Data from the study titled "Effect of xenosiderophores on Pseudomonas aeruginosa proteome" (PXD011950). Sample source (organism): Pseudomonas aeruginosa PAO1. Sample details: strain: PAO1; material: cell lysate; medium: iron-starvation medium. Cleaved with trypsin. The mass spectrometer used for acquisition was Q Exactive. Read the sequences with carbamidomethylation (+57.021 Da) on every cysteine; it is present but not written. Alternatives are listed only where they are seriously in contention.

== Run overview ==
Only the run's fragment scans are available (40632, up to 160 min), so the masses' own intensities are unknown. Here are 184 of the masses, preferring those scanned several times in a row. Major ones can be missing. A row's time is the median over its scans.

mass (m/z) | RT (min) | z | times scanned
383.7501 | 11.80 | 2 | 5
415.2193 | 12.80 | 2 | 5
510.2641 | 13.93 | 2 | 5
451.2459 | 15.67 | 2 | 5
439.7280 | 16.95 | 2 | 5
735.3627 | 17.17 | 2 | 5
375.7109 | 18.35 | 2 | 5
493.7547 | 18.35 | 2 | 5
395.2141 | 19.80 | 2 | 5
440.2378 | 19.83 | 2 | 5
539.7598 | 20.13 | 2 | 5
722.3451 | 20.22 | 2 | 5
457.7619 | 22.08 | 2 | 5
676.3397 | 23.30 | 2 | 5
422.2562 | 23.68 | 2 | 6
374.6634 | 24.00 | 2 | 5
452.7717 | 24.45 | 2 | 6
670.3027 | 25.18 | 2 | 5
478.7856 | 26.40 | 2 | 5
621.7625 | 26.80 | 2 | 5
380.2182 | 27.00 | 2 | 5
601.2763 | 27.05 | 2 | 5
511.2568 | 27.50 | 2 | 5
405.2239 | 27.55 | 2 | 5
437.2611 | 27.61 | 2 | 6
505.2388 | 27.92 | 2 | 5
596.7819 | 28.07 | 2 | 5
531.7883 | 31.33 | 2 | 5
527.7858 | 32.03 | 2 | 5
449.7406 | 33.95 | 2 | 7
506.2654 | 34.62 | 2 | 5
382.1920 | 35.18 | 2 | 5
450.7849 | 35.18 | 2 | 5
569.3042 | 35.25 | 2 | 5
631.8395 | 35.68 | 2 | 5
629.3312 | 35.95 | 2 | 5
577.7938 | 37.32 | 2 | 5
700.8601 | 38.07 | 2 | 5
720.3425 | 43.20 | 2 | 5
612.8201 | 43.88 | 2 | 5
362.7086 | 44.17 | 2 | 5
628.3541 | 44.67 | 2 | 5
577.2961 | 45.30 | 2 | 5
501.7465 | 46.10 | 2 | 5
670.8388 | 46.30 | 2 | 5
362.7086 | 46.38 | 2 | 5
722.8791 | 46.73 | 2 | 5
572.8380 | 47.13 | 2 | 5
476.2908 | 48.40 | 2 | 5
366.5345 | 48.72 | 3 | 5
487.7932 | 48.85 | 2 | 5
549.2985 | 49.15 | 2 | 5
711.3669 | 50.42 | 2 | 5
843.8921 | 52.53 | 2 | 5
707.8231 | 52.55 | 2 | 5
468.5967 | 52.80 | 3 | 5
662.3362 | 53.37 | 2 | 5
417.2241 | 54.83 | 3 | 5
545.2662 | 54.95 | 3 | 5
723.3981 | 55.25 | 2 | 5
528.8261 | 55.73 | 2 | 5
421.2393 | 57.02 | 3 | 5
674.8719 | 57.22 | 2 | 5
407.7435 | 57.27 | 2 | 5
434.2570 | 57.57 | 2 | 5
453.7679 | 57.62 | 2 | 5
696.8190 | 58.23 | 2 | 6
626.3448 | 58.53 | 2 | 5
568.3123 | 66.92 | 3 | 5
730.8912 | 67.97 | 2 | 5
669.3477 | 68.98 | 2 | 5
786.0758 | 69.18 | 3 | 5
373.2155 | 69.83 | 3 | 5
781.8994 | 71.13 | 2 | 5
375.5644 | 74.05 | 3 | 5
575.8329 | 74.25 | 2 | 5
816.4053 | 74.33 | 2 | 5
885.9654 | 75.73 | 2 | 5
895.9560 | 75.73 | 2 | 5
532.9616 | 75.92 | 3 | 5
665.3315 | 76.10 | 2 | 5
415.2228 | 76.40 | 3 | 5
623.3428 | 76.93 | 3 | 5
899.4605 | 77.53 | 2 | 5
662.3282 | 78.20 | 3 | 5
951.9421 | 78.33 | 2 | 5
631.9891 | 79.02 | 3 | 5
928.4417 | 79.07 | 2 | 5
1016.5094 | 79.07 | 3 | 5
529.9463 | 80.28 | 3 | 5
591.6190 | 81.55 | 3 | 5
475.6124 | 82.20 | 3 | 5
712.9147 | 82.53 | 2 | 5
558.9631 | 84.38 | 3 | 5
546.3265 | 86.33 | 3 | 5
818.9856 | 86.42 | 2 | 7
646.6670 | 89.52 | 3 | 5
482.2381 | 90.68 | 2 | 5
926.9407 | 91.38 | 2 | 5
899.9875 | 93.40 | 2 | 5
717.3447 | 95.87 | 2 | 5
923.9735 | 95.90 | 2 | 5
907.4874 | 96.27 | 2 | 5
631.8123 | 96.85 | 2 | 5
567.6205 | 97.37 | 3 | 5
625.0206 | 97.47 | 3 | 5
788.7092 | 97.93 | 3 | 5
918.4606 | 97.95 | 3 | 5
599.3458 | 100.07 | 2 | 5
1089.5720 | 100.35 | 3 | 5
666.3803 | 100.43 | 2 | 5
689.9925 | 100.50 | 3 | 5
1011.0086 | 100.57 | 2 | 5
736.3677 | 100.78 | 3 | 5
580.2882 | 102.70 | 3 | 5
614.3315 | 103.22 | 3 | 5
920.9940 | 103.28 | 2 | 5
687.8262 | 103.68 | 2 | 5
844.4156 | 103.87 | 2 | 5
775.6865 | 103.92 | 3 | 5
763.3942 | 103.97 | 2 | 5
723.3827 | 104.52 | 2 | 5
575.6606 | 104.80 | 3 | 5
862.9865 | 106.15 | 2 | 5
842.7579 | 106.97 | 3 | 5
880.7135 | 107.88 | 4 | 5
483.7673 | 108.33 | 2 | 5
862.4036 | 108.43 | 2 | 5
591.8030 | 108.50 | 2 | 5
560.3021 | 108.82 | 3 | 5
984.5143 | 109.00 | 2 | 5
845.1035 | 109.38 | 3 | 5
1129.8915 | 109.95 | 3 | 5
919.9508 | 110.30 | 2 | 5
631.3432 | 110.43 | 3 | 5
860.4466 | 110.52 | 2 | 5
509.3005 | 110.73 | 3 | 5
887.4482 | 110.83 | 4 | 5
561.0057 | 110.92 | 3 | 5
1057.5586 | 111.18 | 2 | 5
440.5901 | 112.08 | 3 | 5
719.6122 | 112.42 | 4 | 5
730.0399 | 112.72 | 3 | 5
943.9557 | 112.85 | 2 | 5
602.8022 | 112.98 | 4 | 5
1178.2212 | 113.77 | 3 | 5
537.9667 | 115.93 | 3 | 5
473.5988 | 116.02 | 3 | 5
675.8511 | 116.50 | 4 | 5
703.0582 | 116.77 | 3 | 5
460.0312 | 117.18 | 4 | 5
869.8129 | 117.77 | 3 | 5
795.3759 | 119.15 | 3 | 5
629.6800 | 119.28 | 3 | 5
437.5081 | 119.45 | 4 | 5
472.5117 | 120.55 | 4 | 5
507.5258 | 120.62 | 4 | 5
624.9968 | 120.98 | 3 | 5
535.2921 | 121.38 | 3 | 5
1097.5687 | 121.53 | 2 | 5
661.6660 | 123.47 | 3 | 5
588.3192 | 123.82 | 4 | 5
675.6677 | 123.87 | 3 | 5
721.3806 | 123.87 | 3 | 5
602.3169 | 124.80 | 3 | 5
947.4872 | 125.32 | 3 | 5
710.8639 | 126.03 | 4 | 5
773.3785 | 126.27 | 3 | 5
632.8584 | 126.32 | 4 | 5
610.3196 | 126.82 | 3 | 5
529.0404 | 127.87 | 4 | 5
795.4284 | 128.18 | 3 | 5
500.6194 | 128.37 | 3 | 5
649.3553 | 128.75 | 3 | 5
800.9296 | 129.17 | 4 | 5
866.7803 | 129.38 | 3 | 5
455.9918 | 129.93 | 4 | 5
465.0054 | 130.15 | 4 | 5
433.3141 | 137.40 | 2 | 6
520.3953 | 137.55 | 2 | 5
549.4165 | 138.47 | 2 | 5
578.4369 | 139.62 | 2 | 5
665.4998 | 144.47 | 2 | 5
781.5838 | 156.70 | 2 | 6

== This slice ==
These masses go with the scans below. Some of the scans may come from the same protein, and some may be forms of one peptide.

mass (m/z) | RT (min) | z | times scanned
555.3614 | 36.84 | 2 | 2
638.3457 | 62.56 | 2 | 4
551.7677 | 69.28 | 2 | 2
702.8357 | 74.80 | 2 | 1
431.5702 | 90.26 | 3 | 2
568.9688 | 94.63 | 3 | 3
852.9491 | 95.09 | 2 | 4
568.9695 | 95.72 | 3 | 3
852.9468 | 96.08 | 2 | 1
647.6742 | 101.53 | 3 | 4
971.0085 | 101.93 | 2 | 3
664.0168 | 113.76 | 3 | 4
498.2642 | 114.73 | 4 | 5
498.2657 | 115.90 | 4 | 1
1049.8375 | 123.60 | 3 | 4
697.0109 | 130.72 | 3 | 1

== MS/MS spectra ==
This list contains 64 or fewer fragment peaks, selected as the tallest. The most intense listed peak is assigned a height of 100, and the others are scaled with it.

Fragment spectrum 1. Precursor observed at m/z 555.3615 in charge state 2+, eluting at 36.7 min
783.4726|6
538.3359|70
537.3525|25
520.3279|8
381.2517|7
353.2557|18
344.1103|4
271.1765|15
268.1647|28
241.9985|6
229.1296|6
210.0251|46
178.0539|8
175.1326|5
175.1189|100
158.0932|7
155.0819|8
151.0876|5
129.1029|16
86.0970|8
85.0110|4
Best match: GPLLRVSLVR (prob. 0.99)
From: PvdL (pvdL, Q9I157)
Annotated peaks:
175.1189  y1
268.1647  b3
537.3525  b5
353.2557  a4
86.0970  imm L/I
520.3279  b5-NH3
155.0819  b2
158.0932  y1-NH3
381.2517  b4

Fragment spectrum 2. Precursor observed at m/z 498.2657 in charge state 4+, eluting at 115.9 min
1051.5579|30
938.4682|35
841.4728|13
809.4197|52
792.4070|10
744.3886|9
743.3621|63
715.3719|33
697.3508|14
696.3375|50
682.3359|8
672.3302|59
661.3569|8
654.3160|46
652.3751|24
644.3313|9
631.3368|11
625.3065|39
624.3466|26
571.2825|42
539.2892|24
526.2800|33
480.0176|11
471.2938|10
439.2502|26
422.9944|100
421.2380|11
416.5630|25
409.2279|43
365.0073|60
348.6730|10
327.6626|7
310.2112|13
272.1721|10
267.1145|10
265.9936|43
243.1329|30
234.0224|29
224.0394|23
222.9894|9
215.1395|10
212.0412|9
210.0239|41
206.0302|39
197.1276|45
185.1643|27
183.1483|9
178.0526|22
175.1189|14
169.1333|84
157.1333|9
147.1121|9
Best match: ERLGDTAPVLELATDHPR (prob. 0.99)
From: PvdL (pvdL, Q9I157)
Annotated peaks:
169.1333  int. PV-CO
743.3621  b7
672.3302  b6
809.4197  y7
696.3375  y6
654.3160  b6-H2O
197.1276  int. PV
409.2279  y3
571.2825  b5
625.3065  y5
938.4682  y8
526.2800  y9^2+
715.3719  a7
243.1329  int. LE
1051.5579  y9
624.3466  y11^2+
416.5630  y11^3+
175.1189  y1
310.2112  int. PVL
215.1395  int. LE-CO
348.6730  y6^2+
792.4070  y7-NH3
272.1721  y2
644.3313  a6
327.6626  b6-H2O^2+

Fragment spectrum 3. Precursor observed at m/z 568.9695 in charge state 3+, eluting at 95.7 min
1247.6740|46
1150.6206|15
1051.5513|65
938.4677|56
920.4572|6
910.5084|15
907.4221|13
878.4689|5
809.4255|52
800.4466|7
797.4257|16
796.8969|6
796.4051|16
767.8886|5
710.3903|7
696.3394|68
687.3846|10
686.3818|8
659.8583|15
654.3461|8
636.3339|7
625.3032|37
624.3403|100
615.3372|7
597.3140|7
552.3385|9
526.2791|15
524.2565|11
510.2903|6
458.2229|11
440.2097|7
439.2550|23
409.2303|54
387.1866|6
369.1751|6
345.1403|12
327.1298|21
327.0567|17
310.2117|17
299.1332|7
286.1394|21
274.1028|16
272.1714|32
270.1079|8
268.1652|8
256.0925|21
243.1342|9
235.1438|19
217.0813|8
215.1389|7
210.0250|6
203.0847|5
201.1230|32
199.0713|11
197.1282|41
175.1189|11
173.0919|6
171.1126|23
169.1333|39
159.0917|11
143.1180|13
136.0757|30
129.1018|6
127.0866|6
Relative to scan 2, the neutral mass is about 285.15 Da lighter. The peaks in common include scan 2's y3, y5, y6, y7, y8, y9, y9^2+ and y11^2+. Moved by the same mass: that scan's b5 to 286.1394 (b3 here), b6 to 387.1866 (b4 here), b7 to 458.2229 (b5 here).
Best match: LGDTAPVLELATDHPR (prob. 0.99)
From: PvdL (pvdL, Q9I157)
Annotated peaks:
624.3403  y11^2+
696.3394  y6
1051.5513  y9
938.4677  y8
409.2303  y3
809.4255  y7
1247.6740  y11
197.1282  int. PV
169.1333  int. PV-CO
625.3032  y5
272.1714  y2
439.2550  int. PVLE
171.1126  b2
256.0925  int. GDT-H2O
286.1394  b3
310.2117  int. PVL
274.1028  int. GDT
796.4051  y15^2+
1150.6206  y10
526.2791  y9^2+
659.8583  y12^2+
143.1180  a2
345.1403  int. GDTA
524.2565  y4
458.2229  b5
175.1189  y1
199.0713  int. DT-H2O
552.3385  int. PVLEL
243.1342  int. LE
268.1652  int. APV
654.3461  b7
217.0813  int. DT
440.2097  b5-H2O
215.1389  int. LE-CO
615.3372  y11-H2O^2+
636.3339  b7-H2O
387.1866  b4
369.1751  b4-H2O
173.0919  int. TA
920.4572  y8-H2O
767.8886  y14^2+
878.4689  b9-H2O

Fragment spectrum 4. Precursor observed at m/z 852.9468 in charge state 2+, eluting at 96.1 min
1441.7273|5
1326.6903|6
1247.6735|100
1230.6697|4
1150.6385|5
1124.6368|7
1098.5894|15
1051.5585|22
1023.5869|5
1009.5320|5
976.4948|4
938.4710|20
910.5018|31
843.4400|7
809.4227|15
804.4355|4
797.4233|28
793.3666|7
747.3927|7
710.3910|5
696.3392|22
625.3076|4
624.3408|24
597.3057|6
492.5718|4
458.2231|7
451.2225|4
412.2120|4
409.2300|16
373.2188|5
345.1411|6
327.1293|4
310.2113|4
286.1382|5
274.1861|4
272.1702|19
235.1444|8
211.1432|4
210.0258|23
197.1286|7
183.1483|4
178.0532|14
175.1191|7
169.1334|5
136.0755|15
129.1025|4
The same neutral mass as scan 3, at another charge and at about the same time. Shared peaks include scan 3's y5, y6, y7, y8, y9, y10, y11 and y11^2+.
Best match: LGDTAPVLELATDHPR (prob. 0.99)
From: PvdL (pvdL, Q9I157)
Annotated peaks:
1247.6735  y11
624.3408  y11^2+
1051.5585  y9
696.3392  y6
938.4710  y8
272.1702  y2
409.2300  y3
809.4227  y7
175.1191  y1
458.2231  b5
197.1286  int. PV
345.1411  int. GDTA
286.1382  b3
169.1334  int. PV-CO
710.3910  y13^2+
1150.6385  y10
1230.6697  y11-NH3
310.2113  int. PVL
625.3076  y5

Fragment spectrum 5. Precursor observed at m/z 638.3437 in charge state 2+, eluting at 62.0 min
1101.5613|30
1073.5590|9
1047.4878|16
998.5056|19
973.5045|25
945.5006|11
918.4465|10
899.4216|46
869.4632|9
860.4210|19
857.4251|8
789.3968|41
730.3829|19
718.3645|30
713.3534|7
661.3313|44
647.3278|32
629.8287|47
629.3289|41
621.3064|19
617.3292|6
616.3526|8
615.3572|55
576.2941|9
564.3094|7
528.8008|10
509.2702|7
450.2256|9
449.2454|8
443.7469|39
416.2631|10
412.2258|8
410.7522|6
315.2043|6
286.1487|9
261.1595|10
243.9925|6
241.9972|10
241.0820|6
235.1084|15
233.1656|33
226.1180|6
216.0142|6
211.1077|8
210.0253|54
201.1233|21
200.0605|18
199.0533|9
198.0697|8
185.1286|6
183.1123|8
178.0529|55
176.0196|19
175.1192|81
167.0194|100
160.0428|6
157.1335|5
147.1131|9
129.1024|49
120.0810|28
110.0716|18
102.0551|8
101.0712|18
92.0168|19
Best match: FLERDGAALQR (prob. 0.99)
From: PvdL (pvdL, Q9I157)
Annotated peaks:
175.1192  y1
615.3572  y6
629.8287  precursor-NH3^2+
661.3313  b5
629.3289  precursor-H2O^2+
789.3968  b7
443.7469  y8^2+
233.1656  a2
718.3645  b6
1101.5613  b10
120.0810  imm F
973.5045  b9
860.4210  b8
998.5056  y9-NH3
730.3829  y7
101.0712  imm Q
416.2631  y3
261.1595  b2
286.1487  y2-NH3
869.4632  y8-NH3
102.0551  imm E
713.3534  y7-NH3
185.1286  int. AL
157.1335  int. AL-CO

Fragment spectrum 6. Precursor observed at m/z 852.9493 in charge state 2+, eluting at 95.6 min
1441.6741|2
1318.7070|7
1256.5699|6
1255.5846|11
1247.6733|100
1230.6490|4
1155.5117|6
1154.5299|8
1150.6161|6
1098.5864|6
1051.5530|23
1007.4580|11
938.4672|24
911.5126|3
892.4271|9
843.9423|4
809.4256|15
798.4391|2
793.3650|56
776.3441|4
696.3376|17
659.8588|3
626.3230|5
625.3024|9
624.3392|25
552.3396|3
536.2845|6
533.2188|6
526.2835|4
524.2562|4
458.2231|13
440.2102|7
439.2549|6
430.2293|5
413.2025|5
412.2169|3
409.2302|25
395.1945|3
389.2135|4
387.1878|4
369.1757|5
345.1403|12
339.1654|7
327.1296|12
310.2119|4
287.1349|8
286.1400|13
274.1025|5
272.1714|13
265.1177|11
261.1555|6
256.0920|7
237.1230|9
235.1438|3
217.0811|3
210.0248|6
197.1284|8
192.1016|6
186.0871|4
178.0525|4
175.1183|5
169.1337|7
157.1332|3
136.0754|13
Same neutral mass as scan 3, at another charge and at about the same time. Recurring here: that scan's y7, y8, y9, y9^2+, y10, y11, y11^2+ and y12^2+.
Best match: LGDTAPVLELATDHPR (prob. 0.99)
From: PvdL (pvdL, Q9I157)
Annotated peaks:
1247.6733  y11
409.2302  y3
624.3392  y11^2+
938.4672  y8
1051.5530  y9
696.3376  y6
809.4256  y7
272.1714  y2
286.1400  b3
458.2231  b5
345.1403  int. GDTA
625.3024  y5
197.1284  int. PV
169.1337  int. PV-CO
1318.7070  y12
256.0920  int. GDT-H2O
440.2102  b5-H2O
439.2549  int. PVLE
1150.6161  y10
369.1757  b4-H2O
274.1025  int. GDT
430.2293  a5
175.1183  y1
387.1878  b4
1230.6490  y11-NH3
843.9423  precursor-H2O^2+
310.2119  int. PVL
524.2562  y4
526.2835  y9^2+
659.8588  y12^2+
552.3396  int. PVLEL
217.0811  int. DT

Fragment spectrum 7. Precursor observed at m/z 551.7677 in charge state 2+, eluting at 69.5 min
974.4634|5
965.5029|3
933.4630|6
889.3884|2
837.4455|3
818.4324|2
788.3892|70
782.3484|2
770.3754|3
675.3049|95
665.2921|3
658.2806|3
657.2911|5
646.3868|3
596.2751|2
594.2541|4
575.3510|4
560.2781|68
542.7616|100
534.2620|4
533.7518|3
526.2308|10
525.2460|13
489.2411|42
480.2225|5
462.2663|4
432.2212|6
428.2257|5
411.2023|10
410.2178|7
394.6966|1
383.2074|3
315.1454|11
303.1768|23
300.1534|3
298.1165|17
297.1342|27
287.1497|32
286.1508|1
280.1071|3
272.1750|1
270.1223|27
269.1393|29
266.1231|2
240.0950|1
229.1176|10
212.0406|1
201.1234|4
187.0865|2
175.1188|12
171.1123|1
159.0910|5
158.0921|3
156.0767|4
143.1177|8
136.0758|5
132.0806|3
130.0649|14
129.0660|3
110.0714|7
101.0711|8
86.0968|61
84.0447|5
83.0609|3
Best match: QWLDAGEGAR (prob. 0.99)
From: PvdL (pvdL, Q9I157)
Annotated peaks:
542.7616  precursor-H2O^2+
675.3049  y7
788.3892  y8
560.2781  y6
86.0968  imm L/I
489.2411  y5
287.1497  a2
297.1342  b2-H2O
303.1768  y3
298.1165  b2-NH3
525.2460  b4-H2O
175.1188  y1
315.1454  b2
229.1176  int. LD
411.2023  b3-NH3
526.2308  b4-NH3
101.0711  a1
410.2178  b3-H2O
432.2212  y4
159.0910  imm W
84.0447  imm E-H2O
428.2257  b3
657.2911  y7-H2O
974.4634  y9
201.1234  int. LD-CO
129.0660  int. AG
770.3754  y8-H2O
658.2806  y7-NH3
300.1534  int. LDA
158.0921  y1-NH3
782.3484  b7-H2O
286.1508  y3-NH3
394.6966  y8^2+

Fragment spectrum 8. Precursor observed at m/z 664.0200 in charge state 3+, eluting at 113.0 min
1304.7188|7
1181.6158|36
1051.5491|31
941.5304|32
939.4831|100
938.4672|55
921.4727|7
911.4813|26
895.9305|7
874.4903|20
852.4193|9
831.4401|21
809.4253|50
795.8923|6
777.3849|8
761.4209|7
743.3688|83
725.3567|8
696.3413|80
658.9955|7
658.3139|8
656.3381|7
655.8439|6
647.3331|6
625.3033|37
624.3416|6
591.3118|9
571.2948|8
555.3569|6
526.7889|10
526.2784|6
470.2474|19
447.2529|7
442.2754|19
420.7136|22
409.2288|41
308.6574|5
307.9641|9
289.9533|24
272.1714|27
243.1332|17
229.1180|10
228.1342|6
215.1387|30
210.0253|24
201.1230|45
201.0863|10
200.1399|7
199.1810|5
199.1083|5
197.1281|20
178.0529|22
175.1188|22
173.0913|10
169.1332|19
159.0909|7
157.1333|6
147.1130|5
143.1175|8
Same neutral mass as scan 2, in a different charge state, but 3 min earlier. Recurring here: that scan's y3, y5, y6, y7, y8, y9, y9^2+ and y11^2+.
Best match: ERLGDTAPVLELATDHPR (prob. 0.99)
From: PvdL (pvdL, Q9I157)
Annotated peaks:
939.4831  b9
743.3688  b7
696.3413  y6
938.4672  y8
809.4253  y7
409.2288  y3
625.3033  y5
1181.6158  b11
1051.5491  y9
215.1387  int. LE-CO
272.1714  y2
420.7136  b8^2+
175.1188  y1
197.1281  int. PV
470.2474  b9^2+
169.1332  int. PV-CO
243.1332  int. LE
173.0913  int. TA
526.7889  b10^2+
591.3118  b11^2+
725.3567  b7-H2O
921.4727  b9-H2O
624.3416  y11^2+
526.2784  y9^2+

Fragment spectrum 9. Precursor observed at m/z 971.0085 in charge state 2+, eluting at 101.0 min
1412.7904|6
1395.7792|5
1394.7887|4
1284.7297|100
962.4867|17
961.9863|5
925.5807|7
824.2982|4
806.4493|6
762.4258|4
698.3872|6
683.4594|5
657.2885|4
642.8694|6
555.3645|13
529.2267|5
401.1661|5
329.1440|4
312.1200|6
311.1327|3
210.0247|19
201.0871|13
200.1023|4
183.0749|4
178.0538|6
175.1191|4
Best match: EAEAQQPFDLEKGPLLR (prob. 0.99)
From: PvdL (pvdL, Q9I157)
Annotated peaks:
1284.7297  y11
962.4867  precursor-NH3^2+
201.0871  b2
555.3645  y5
925.5807  y8
806.4493  y14^2+
698.3872  y12-NH3^2+
1412.7904  y12
312.1200  b3-H2O
642.8694  y11^2+
683.4594  y6
529.2267  b5
401.1661  b4
1395.7792  y12-NH3
657.2885  b6
1394.7887  y12-H2O
200.1023  int. AQ
762.4258  y13-NH3^2+
175.1191  y1
329.1440  int. EAQ
183.0749  b2-H2O
311.1327  int. EAQ-H2O

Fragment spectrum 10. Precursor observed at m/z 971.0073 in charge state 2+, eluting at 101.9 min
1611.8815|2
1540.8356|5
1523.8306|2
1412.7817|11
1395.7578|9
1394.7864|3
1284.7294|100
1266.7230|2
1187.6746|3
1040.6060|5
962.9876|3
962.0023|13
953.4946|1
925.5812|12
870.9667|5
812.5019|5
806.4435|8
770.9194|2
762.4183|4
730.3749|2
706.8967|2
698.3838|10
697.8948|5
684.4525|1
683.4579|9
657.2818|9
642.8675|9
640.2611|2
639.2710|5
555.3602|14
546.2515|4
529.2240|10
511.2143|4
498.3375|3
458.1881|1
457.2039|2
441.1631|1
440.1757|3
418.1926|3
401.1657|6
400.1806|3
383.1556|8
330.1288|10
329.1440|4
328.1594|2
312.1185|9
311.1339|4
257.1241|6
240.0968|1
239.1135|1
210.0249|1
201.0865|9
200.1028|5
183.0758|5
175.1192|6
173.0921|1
Same precursor as scan 9. The peaks in common include scan 9's y1, y5, y6, y8, y11, y11^2+, y12 and y14^2+.
Best match: EAEAQQPFDLEKGPLLR (prob. 0.99)
From: PvdL (pvdL, Q9I157)
Annotated peaks:
1284.7294  y11
555.3602  y5
962.0023  precursor-H2O^2+
925.5812  y8
1412.7817  y12
330.1288  b3
529.2240  b5
698.3838  y12-NH3^2+
1395.7578  y12-NH3
312.1185  b3-H2O
201.0865  b2
642.8675  y11^2+
683.4579  y6
657.2818  b6
383.1556  b4-H2O
806.4435  y14^2+
401.1657  b4
175.1192  y1
257.1241  int. QQ
812.5019  y7
697.8948  y12-H2O^2+
1540.8356  y13
639.2710  b6-H2O
870.9667  y15^2+
183.0758  b2-H2O
200.1028  int. AQ
1040.6060  y9
329.1440  int. EAQ
762.4183  y13-NH3^2+
511.2143  b5-H2O
311.1339  int. EAQ-H2O
1187.6746  y10
1394.7864  y12-H2O
498.3375  y4
400.1806  int. AEAQ
328.1594  int. AQQ
640.2611  b6-NH3
1266.7230  y11-H2O
1523.8306  y13-NH3
770.9194  y13^2+
730.3749  int. PFDLEK
1611.8815  y14
706.8967  y12^2+
457.2039  int. EAQQ
173.0921  a2

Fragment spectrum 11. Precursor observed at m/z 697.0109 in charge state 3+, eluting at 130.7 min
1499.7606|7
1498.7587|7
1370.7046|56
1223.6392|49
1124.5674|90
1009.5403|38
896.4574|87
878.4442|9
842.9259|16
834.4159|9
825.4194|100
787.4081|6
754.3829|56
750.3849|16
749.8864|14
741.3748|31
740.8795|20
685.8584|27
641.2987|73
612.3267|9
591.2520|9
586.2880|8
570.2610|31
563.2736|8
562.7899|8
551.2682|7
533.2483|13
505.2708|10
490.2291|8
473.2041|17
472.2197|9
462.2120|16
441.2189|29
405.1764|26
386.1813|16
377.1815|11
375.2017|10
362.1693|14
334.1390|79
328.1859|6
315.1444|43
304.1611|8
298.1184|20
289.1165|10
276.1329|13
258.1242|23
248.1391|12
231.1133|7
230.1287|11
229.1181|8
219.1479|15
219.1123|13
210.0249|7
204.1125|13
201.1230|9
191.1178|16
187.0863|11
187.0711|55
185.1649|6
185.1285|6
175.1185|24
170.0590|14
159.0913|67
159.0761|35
Best match: GEFAWQFVDLAALAEHER (prob. 0.99)
From: PvdL (pvdL, Q9I157)
Annotated peaks:
825.4194  y7
1124.5674  y10
896.4574  y8
334.1390  b3
641.2987  y5
159.0913  imm W
754.3829  y6
1370.7046  y12
187.0711  b2
1223.6392  y11
315.1444  int. WQ
1009.5403  y9
159.0761  a2
741.3748  y13-NH3^2+
570.2610  y4
441.2189  y3
685.8584  y12^2+
405.1764  b4
175.1185  y1
258.1242  int. AW
740.8795  y13-H2O^2+
386.1813  int. AWQ
462.2120  int. WQF
842.9259  y14^2+
191.1178  int. FA-CO
750.3849  y13^2+ 13C
749.8864  y13^2+
362.1693  int. FVD
276.1329  int. QF
219.1123  int. FA
533.2483  int. FAWQ
248.1391  int. QF-CO
230.1287  int. AW-CO
377.1815  a4
375.2017  int. QFV
505.2708  y9^2+
591.2520  b5
878.4442  y15^2+
612.3267  y11^2+
834.4159  y14-NH3^2+
201.1230  int. DL-CO
229.1181  int. DL
562.7899  y10^2+
304.1611  y2
490.2291  int. QFVD
1499.7606  y13 13C
1498.7587  y13
328.1859  int. VDL
185.1285  int. LA

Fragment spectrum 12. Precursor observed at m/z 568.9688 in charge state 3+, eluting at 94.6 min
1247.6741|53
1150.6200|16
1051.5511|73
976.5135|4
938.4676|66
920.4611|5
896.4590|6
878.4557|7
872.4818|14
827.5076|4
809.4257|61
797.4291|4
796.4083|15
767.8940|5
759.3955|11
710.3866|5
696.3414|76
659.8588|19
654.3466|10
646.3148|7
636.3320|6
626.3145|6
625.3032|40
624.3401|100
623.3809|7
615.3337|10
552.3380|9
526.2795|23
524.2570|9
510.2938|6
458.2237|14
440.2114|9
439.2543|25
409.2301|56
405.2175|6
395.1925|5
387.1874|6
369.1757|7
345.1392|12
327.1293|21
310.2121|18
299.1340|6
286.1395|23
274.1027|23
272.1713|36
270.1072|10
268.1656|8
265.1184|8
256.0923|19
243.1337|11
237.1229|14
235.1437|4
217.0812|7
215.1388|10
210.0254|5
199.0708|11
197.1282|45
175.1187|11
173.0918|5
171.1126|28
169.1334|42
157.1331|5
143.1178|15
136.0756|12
The same neutral mass as scan 6, at another charge. The peaks in common include that scan's y7, y8, y9, y9^2+, y10, y11, y11^2+ and y12^2+.
Best match: LGDTAPVLELATDHPR (prob. 0.99)
From: PvdL (pvdL, Q9I157)
Annotated peaks:
624.3401  y11^2+
696.3414  y6
1051.5511  y9
938.4676  y8
809.4257  y7
409.2301  y3
1247.6741  y11
197.1282  int. PV
169.1334  int. PV-CO
625.3032  y5
272.1713  y2
171.1126  b2
439.2543  int. PVLE
526.2795  y9^2+
274.1027  int. GDT
286.1395  b3
659.8588  y12^2+
256.0923  int. GDT-H2O
310.2121  int. PVL
1150.6200  y10
143.1178  a2
796.4083  y15^2+
458.2237  b5
345.1392  int. GDTA
199.0708  int. DT-H2O
175.1187  y1
243.1337  int. LE
215.1388  int. LE-CO
654.3466  b7
615.3337  y11-H2O^2+
524.2570  y4
552.3380  int. PVLEL
440.2114  b5-H2O
268.1656  int. APV
217.0812  int. DT
878.4557  b9-H2O
369.1757  b4-H2O
405.2175  y7^2+
387.1874  b4
636.3320  b7-H2O
173.0918  int. TA
767.8940  y14^2+
710.3866  y13^2+
920.4611  y8-H2O

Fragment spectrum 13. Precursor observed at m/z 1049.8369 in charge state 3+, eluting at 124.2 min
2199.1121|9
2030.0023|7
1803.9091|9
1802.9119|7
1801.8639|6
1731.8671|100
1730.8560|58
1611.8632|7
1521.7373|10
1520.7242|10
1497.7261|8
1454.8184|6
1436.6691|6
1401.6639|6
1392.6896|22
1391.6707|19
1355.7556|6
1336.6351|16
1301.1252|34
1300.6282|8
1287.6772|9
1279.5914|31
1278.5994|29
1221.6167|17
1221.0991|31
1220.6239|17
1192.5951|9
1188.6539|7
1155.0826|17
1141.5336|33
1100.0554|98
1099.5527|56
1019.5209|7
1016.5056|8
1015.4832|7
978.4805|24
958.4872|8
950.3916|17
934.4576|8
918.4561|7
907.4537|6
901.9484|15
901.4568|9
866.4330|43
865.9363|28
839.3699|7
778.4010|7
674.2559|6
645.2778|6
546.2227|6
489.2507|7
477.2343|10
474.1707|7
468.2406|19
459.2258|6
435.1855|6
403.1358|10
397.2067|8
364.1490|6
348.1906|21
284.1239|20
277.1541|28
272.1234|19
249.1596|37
Best match: LYAEACGGQPADLAPLELHYAEFAAWQR (prob. 0.99)
From: PvdL (pvdL, Q9I157)
Annotated peaks:
1731.8671  y14 13C
1100.0554  y19^2+ 13C
1730.8560  y14
1099.5527  y19^2+
866.4330  y14^2+ 13C
249.1596  a2
1141.5336  y9
1278.5994  y10
865.9363  y14^2+
277.1541  b2
978.4805  y8
348.1906  b3
284.1239  int. PAD
272.1234  int. AEA
468.2406  int. PADLA
1391.6707  y11
1220.6239  y22^2+
950.3916  b9
1155.0826  y20-NH3^2+
1521.7373  y12 13C
477.2343  b4
403.1358  int. CGGQ
1520.7242  y12
901.4568  y15^2+
397.2067  int. PADL
1300.6282  y23^2+
2030.0023  y17
778.4010  y6
489.2507  y3
435.1855  int. YAEA
907.4537  y7
364.1490  int. YAE
459.2258  b4-H2O

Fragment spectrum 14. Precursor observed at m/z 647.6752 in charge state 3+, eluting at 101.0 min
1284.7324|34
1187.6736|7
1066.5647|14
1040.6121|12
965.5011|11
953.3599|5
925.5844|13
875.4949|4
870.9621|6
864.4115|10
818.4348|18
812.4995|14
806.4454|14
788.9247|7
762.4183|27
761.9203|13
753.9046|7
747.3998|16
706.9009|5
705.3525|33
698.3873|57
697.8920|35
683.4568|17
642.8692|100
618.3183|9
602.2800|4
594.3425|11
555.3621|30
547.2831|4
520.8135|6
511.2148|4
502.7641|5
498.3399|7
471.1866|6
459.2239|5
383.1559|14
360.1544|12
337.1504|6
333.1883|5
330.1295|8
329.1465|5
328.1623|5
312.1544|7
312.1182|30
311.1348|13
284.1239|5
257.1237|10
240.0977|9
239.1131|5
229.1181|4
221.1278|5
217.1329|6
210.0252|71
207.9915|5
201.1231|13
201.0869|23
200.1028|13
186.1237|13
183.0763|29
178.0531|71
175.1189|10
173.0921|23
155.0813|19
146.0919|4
The same neutral mass as scan 9, at another charge and at about the same time. Recurring here: scan 9's b2, y1, y5, y6, y8, y11, y11^2+ and y14^2+.
Best match: EAEAQQPFDLEKGPLLR (prob. 0.99)
From: PvdL (pvdL, Q9I157)
Annotated peaks:
642.8692  y11^2+
698.3873  y12-NH3^2+
697.8920  y12-H2O^2+
1284.7324  y11
312.1182  b3-H2O
555.3621  y5
183.0763  b2-H2O
762.4183  y13-NH3^2+
201.0869  b2
173.0921  a2
155.0813  int. GP
683.4568  y6
806.4454  y14^2+
383.1559  b4-H2O
812.4995  y7
186.1237  int. KG
761.9203  y13-H2O^2+
311.1348  int. EAQ-H2O
925.5844  y8
200.1028  int. AQ
360.1544  int. PFD
1040.6121  y9
594.3425  y10^2+
175.1189  y1
257.1237  int. QQ
330.1295  b3
1187.6736  y10
498.3399  y4
870.9621  y15^2+
520.8135  y9^2+
706.9009  y12^2+
328.1623  int. AQQ
329.1465  int. EAQ
511.2148  b5-H2O
602.2800  int. PFDLE
Likely co-fragmented peptide: EVTFLSAVDASR, charge 2, m/z 647.84; its peaks: b2 229.1181, y3 333.1883, y5 547.2831, y6 618.3183, y7 705.3525, y8 818.4348, y9 965.5011

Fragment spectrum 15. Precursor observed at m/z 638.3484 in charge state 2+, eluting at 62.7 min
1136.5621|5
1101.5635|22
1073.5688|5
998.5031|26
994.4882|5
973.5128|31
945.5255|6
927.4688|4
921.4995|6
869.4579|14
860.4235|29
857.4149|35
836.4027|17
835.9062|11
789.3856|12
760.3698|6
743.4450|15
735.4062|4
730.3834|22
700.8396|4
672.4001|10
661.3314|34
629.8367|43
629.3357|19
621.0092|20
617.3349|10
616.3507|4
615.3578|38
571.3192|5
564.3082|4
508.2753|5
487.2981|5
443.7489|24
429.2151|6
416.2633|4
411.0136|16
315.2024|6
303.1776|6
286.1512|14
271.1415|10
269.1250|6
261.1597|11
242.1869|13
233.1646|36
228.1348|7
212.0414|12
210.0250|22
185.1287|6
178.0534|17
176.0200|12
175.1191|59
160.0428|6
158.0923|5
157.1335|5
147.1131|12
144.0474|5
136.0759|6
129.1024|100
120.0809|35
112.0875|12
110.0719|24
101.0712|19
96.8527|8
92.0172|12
Same precursor as scan 5. The peaks in common include scan 5's b8, b9, b10, y1, y3, y6, y7 and y8^2+.
Best match: FLERDGAALQR (prob. 0.90)
From: PvdL (pvdL, Q9I157)
Annotated peaks:
175.1191  y1
629.8367  precursor-NH3^2+
615.3578  y6
233.1646  a2
120.0809  imm F
661.3314  b5
973.5128  b9
860.4235  b8
998.5031  y9-NH3
443.7489  y8^2+
1101.5635  b10
730.3834  y7
101.0712  imm Q
629.3357  precursor-H2O^2+
869.4579  y8-NH3
286.1512  y2-NH3
789.3856  b7
112.0875  imm R-NH3
261.1597  b2
185.1287  int. AL
303.1776  y2
158.0923  y1-NH3
508.2753  y9^2+
157.1335  int. AL-CO
487.2981  y4
1073.5688  a10
416.2633  y3

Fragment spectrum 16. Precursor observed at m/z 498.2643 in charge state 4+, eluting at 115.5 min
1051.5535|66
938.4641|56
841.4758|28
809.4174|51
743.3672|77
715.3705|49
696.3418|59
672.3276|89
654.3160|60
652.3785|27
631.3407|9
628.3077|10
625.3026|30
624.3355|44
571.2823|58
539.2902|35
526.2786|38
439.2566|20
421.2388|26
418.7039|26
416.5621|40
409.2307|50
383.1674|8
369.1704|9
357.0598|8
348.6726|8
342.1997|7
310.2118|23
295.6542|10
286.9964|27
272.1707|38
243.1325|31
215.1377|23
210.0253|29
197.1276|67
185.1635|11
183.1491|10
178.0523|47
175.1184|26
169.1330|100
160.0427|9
Same precursor as scan 2 and at about the same time. The peaks in common include scan 2's y6, y6^2+, y7, y8, y9, y9^2+, y11^2+ and y11^3+.
Best match: ERLGDTAPVLELATDHPR (prob. 0.99)
From: PvdL (pvdL, Q9I157)
Annotated peaks:
169.1330  int. PV-CO
672.3276  b6
743.3672  b7
197.1276  int. PV
1051.5535  y9
654.3160  b6-H2O
696.3418  y6
571.2823  b5
938.4641  y8
809.4174  y7
409.2307  y3
715.3705  a7
624.3355  y11^2+
416.5621  y11^3+
272.1707  y2
526.2786  y9^2+
243.1325  int. LE
625.3026  y5
175.1184  y1
310.2118  int. PVL
215.1377  int. LE-CO
439.2566  int. PVLE
348.6726  y6^2+
342.1997  int. VLE

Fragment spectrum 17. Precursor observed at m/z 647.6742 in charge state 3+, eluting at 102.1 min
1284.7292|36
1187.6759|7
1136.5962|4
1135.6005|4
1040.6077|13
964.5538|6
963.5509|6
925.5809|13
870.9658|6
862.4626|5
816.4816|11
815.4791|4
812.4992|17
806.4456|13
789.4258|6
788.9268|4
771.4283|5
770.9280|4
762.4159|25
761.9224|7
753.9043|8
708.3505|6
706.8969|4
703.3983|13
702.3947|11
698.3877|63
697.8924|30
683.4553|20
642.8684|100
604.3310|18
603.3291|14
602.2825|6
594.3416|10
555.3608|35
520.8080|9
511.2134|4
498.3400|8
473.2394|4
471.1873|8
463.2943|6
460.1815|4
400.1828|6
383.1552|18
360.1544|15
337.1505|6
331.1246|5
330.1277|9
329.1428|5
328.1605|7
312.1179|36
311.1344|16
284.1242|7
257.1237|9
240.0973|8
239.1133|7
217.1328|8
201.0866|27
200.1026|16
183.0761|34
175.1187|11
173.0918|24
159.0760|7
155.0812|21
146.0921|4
Same neutral mass as scan 10, at another charge and at about the same time. Recurring here: that scan's y9, y10, y11, y11^2+, y12^2+, y13^2+, y14^2+ and y15^2+.
Best match: EAEAQQPFDLEKGPLLR (prob. 0.99)
From: PvdL (pvdL, Q9I157)
Annotated peaks:
642.8684  y11^2+
698.3877  y12-NH3^2+
1284.7292  y11
312.1179  b3-H2O
555.3608  y5
183.0761  b2-H2O
697.8924  y12-H2O^2+
201.0866  b2
762.4159  y13-NH3^2+
173.0918  a2
155.0812  int. GP
683.4553  y6
383.1552  b4-H2O
812.4992  y7
311.1344  int. EAQ-H2O
200.1026  int. AQ
360.1544  int. PFD
1040.6077  y9
806.4456  y14^2+
925.5809  y8
175.1187  y1
594.3416  y10^2+
257.1237  int. QQ
520.8080  y9^2+
330.1277  b3
498.3400  y4
1187.6759  y10
761.9224  y13-H2O^2+
328.1605  int. AQQ
602.2825  int. PFDLE
463.2943  y8^2+
400.1828  int. AEAQ
870.9658  y15^2+
329.1428  int. EAQ
771.4283  y13^2+ 13C
511.2134  b5-H2O
706.8969  y12^2+
770.9280  y13^2+
473.2394  int. PFDL

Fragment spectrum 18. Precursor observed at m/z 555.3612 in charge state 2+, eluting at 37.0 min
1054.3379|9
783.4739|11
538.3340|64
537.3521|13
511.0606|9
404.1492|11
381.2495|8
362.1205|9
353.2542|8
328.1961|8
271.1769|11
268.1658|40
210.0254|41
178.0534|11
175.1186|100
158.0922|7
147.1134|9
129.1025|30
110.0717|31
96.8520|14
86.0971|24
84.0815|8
Same precursor as scan 1 and at about the same time. The peaks in common include scan 1's b3, b4, b5 and y1.
Best match: GPLLRVSLVR (prob. 0.90)
From: PvdL (pvdL, Q9I157)
Annotated peaks:
175.1186  y1
268.1658  b3
86.0971  imm L/I
537.3521  b5
353.2542  a4
381.2495  b4
158.0922  y1-NH3

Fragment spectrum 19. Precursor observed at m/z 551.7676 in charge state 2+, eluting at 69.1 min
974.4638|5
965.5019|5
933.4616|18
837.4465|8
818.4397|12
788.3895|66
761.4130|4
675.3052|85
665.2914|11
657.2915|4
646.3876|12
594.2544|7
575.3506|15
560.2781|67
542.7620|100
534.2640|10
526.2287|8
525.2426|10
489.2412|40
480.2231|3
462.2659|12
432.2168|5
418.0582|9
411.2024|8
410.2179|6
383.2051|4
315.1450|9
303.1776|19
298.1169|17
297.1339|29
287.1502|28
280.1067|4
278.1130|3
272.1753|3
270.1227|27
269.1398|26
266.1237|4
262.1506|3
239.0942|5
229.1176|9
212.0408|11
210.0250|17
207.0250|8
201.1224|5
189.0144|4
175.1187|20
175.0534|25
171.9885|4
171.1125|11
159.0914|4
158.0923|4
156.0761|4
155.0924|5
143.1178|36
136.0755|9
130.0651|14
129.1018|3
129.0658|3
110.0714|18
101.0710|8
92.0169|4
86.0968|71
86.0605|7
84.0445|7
The same precursor as scan 7 and at about the same time. Recurring here: scan 7's y1, y3, y4, y5, y6, y7, y8 and y9.
Best match: QWLDAGEGAR (prob. 0.99)
From: PvdL (pvdL, Q9I157)
Annotated peaks:
542.7620  precursor-H2O^2+
675.3052  y7
86.0968  imm L/I
560.2781  y6
788.3895  y8
489.2412  y5
297.1339  b2-H2O
287.1502  a2
175.1187  y1
303.1776  y3
298.1169  b2-NH3
525.2426  b4-H2O
229.1176  int. LD
315.1450  b2
101.0710  a1
411.2024  b3-NH3
526.2287  b4-NH3
84.0445  imm E-H2O
410.2179  b3-H2O
432.2168  y4
974.4638  y9
201.1224  int. LD-CO
657.2915  y7-H2O
158.0923  y1-NH3
159.0914  imm W
129.0658  int. AG

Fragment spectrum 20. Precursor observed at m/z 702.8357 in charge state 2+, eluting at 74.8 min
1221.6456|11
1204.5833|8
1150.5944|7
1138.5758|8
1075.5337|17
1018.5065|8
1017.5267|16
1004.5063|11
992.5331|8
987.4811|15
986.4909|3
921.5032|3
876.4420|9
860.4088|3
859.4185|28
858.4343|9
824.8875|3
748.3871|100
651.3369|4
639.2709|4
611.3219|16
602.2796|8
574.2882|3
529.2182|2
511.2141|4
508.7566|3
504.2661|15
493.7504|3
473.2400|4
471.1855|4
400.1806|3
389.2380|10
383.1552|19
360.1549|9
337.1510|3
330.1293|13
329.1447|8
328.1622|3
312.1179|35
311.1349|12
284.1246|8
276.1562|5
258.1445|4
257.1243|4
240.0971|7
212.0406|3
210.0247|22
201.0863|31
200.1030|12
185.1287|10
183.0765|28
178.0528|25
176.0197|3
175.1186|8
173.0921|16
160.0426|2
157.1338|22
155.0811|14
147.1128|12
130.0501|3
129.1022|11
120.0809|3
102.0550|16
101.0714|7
Compared with scan 10, this peptide measures about 536.34 Da lighter. The peaks in common include scan 10's b2, b3 and b5. Moved by the same mass: scan 10's y6 to 147.1128 (y1 here), y7 to 276.1562 (y2 here), y8 to 389.2380 (y3 here), y9 to 504.2661 (y4 here), y10 to 651.3369 (y5 here).
Best match: EAEAQQPFDLEK (prob. 0.99)
From: PvdL (pvdL, Q9I157)
Annotated peaks:
748.3871  y6
312.1179  b3-H2O
201.0863  b2
183.0765  b2-H2O
859.4185  y7-NH3
383.1552  b4-H2O
1075.5337  y9
102.0550  a1
173.0921  a2
504.2661  y4
987.4811  y8-NH3
330.1293  b3
147.1128  y1
200.1030  int. AQ
311.1349  int. EAQ-H2O
129.1022  y1-H2O
1004.5063  y8
389.2380  y3
876.4420  y7
360.1549  int. PFD
858.4343  y7-H2O
329.1447  int. EAQ
1204.5833  y10
602.2796  int. PFDLE
101.0714  imm Q
276.1562  y2
258.1445  y2-H2O
651.3369  y5
257.1243  int. QQ
473.2400  int. PFDL
511.2141  b5-H2O
639.2709  b6-H2O
120.0809  imm F
986.4909  y8-H2O
493.7504  y8-H2O^2+
328.1622  int. AQQ
400.1806  int. AEAQ
529.2182  b5

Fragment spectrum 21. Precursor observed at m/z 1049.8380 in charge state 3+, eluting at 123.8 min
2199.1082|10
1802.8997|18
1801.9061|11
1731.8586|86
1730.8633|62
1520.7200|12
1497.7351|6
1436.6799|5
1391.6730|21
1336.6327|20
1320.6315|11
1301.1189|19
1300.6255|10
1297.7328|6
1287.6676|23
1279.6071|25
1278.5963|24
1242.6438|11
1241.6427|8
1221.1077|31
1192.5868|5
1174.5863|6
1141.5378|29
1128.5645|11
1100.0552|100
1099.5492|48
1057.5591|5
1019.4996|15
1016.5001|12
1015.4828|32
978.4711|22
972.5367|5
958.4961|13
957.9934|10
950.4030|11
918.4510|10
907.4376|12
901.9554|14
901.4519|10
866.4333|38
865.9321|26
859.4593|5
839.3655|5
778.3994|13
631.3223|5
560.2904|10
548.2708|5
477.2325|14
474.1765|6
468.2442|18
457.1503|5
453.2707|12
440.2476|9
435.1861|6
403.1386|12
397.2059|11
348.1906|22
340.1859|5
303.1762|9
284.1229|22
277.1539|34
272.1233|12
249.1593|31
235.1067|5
The same precursor as scan 13 and at about the same time. The peaks in common include scan 13's y10, y11, y12, y14, y14^2+, y15^2+, y19^2+ and y23^2+.
Best match: LYAEACGGQPADLAPLELHYAEFAAWQR (prob. 0.99)
From: PvdL (pvdL, Q9I157)
Annotated peaks:
1100.0552  y19^2+ 13C
1731.8586  y14 13C
1730.8633  y14
1099.5492  y19^2+
866.4333  y14^2+ 13C
277.1539  b2
249.1593  a2
1141.5378  y9
865.9321  y14^2+
1279.6071  y10 13C
1278.5963  y10
348.1906  b3
284.1229  int. PAD
978.4711  y8
1391.6730  y11
1301.1189  y23^2+ 13C
1802.8997  y15 13C
468.2442  int. PADLA
477.2325  b4
901.9554  y15^2+ 13C
958.4961  y16^2+ 13C
778.3994  y6
1520.7200  y12
272.1233  int. AEA
453.2707  int. PLEL
907.4376  y7
403.1386  int. CGGQ
397.2059  int. PADL
950.4030  b9
1801.9061  y15
957.9934  y16^2+
1300.6255  y23^2+
560.2904  y4
901.4519  y15^2+
303.1762  y2
435.1861  int. YAEA
340.1859  int. PLE
548.2708  b5
631.3223  y5
235.1067  int. YA

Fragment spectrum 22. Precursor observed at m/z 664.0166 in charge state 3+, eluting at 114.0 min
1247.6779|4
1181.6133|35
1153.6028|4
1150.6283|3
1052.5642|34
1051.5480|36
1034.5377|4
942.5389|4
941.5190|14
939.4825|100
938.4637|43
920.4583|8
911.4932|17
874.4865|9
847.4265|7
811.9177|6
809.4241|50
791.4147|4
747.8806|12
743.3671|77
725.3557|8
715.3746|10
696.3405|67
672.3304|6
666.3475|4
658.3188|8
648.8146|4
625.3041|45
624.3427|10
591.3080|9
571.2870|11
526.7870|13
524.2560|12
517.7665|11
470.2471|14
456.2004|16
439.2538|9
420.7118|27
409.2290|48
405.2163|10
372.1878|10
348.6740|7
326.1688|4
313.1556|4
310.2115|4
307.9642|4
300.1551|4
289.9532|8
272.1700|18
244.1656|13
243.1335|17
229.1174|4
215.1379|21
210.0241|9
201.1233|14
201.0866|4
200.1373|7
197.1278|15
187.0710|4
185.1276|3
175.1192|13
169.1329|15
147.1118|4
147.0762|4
The same neutral mass as scan 16, in a different charge state, but 2 min earlier. The peaks in common include scan 16's y3, y5, y6, y6^2+, y7, y8, y9 and y11^2+.
Best match: ERLGDTAPVLELATDHPR (prob. 0.99)
From: PvdL (pvdL, Q9I157)
Annotated peaks:
939.4825  b9
743.3671  b7
696.3405  y6
809.4241  y7
409.2290  y3
625.3041  y5
938.4637  y8
1051.5480  y9
1181.6133  b11
1052.5642  b10
420.7118  b8^2+
215.1379  int. LE-CO
272.1700  y2
911.4932  a9
243.1335  int. LE
197.1278  int. PV
169.1329  int. PV-CO
470.2471  b9^2+
526.7870  b10^2+
175.1192  y1
524.2560  y4
571.2870  b5
517.7665  y9-NH3^2+
715.3746  a7
372.1878  b7^2+
624.3427  y11^2+
405.2163  y7^2+
439.2538  int. PVLE
591.3080  b11^2+
920.4583  y8-H2O
725.3557  b7-H2O
348.6740  y6^2+
672.3304  b6
1034.5377  y9-NH3
1247.6779  y11
310.2115  int. PVL
791.4147  b15^2+
313.1556  y5^2+
1150.6283  y10
185.1276  int. LA

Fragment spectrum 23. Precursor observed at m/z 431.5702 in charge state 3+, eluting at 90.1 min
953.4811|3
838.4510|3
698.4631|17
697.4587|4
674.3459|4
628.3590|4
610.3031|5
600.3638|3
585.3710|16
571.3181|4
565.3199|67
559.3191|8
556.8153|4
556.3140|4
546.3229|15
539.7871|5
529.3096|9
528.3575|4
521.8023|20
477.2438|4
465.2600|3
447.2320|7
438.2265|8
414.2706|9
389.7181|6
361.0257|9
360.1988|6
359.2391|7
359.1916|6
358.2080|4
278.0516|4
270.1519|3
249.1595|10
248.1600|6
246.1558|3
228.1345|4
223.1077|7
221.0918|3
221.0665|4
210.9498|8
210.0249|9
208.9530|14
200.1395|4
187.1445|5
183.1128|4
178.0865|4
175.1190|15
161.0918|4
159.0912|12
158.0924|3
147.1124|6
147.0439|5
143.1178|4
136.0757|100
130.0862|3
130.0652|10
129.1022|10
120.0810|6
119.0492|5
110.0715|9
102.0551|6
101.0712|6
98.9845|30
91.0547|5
Best match: YSLRVDEALAR (prob. 0.99)
From: PvdL (pvdL, Q9I157)
Annotated peaks:
136.0757  imm Y
565.3199  y10^2+
521.8023  y9^2+
175.1190  y1
559.3191  y5
359.2391  y3
223.1077  a2
102.0551  imm E
556.8153  y10-H2O^2+ 13C
556.3140  y10-H2O^2+
674.3459  y6
158.0924  y1-NH3
246.1558  y2
465.2600  y8^2+

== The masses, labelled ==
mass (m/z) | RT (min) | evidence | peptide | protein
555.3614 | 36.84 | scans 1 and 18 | GPLLRVSLVR | pvdL
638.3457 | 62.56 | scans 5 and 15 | FLERDGAALQR | pvdL
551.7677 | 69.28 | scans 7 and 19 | QWLDAGEGAR | pvdL
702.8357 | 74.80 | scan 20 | EAEAQQPFDLEK | pvdL
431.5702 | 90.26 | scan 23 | YSLRVDEALAR | pvdL
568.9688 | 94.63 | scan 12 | LGDTAPVLELATDHPR | pvdL
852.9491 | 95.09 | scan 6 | LGDTAPVLELATDHPR | pvdL
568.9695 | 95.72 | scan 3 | LGDTAPVLELATDHPR | pvdL
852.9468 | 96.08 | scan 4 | LGDTAPVLELATDHPR | pvdL
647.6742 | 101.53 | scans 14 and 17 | EAEAQQPFDLEKGPLLR | pvdL
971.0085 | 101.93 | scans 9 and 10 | EAEAQQPFDLEKGPLLR | pvdL
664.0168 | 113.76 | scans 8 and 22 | ERLGDTAPVLELATDHPR | pvdL
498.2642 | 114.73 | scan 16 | ERLGDTAPVLELATDHPR | pvdL
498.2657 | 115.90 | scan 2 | ERLGDTAPVLELATDHPR | pvdL
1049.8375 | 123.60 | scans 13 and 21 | LYAEACGGQPADLAPLELHYAEFAAWQR | pvdL
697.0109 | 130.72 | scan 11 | GEFAWQFVDLAALAEHER | pvdL

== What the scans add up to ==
- Scans 1, 2, 3, 4, 5, 6, 7, 8, 9, 10, 11, 12, 13, 14, 15, 16, 17, 18, 19, 20, 21, 22 and 23: 10 peptides of PvdL (pvdL, Q9I157). These scans cover residues 732-742, 747-764, 773-794, 826-863, 870-887 and 898-908 of its 4342 residues.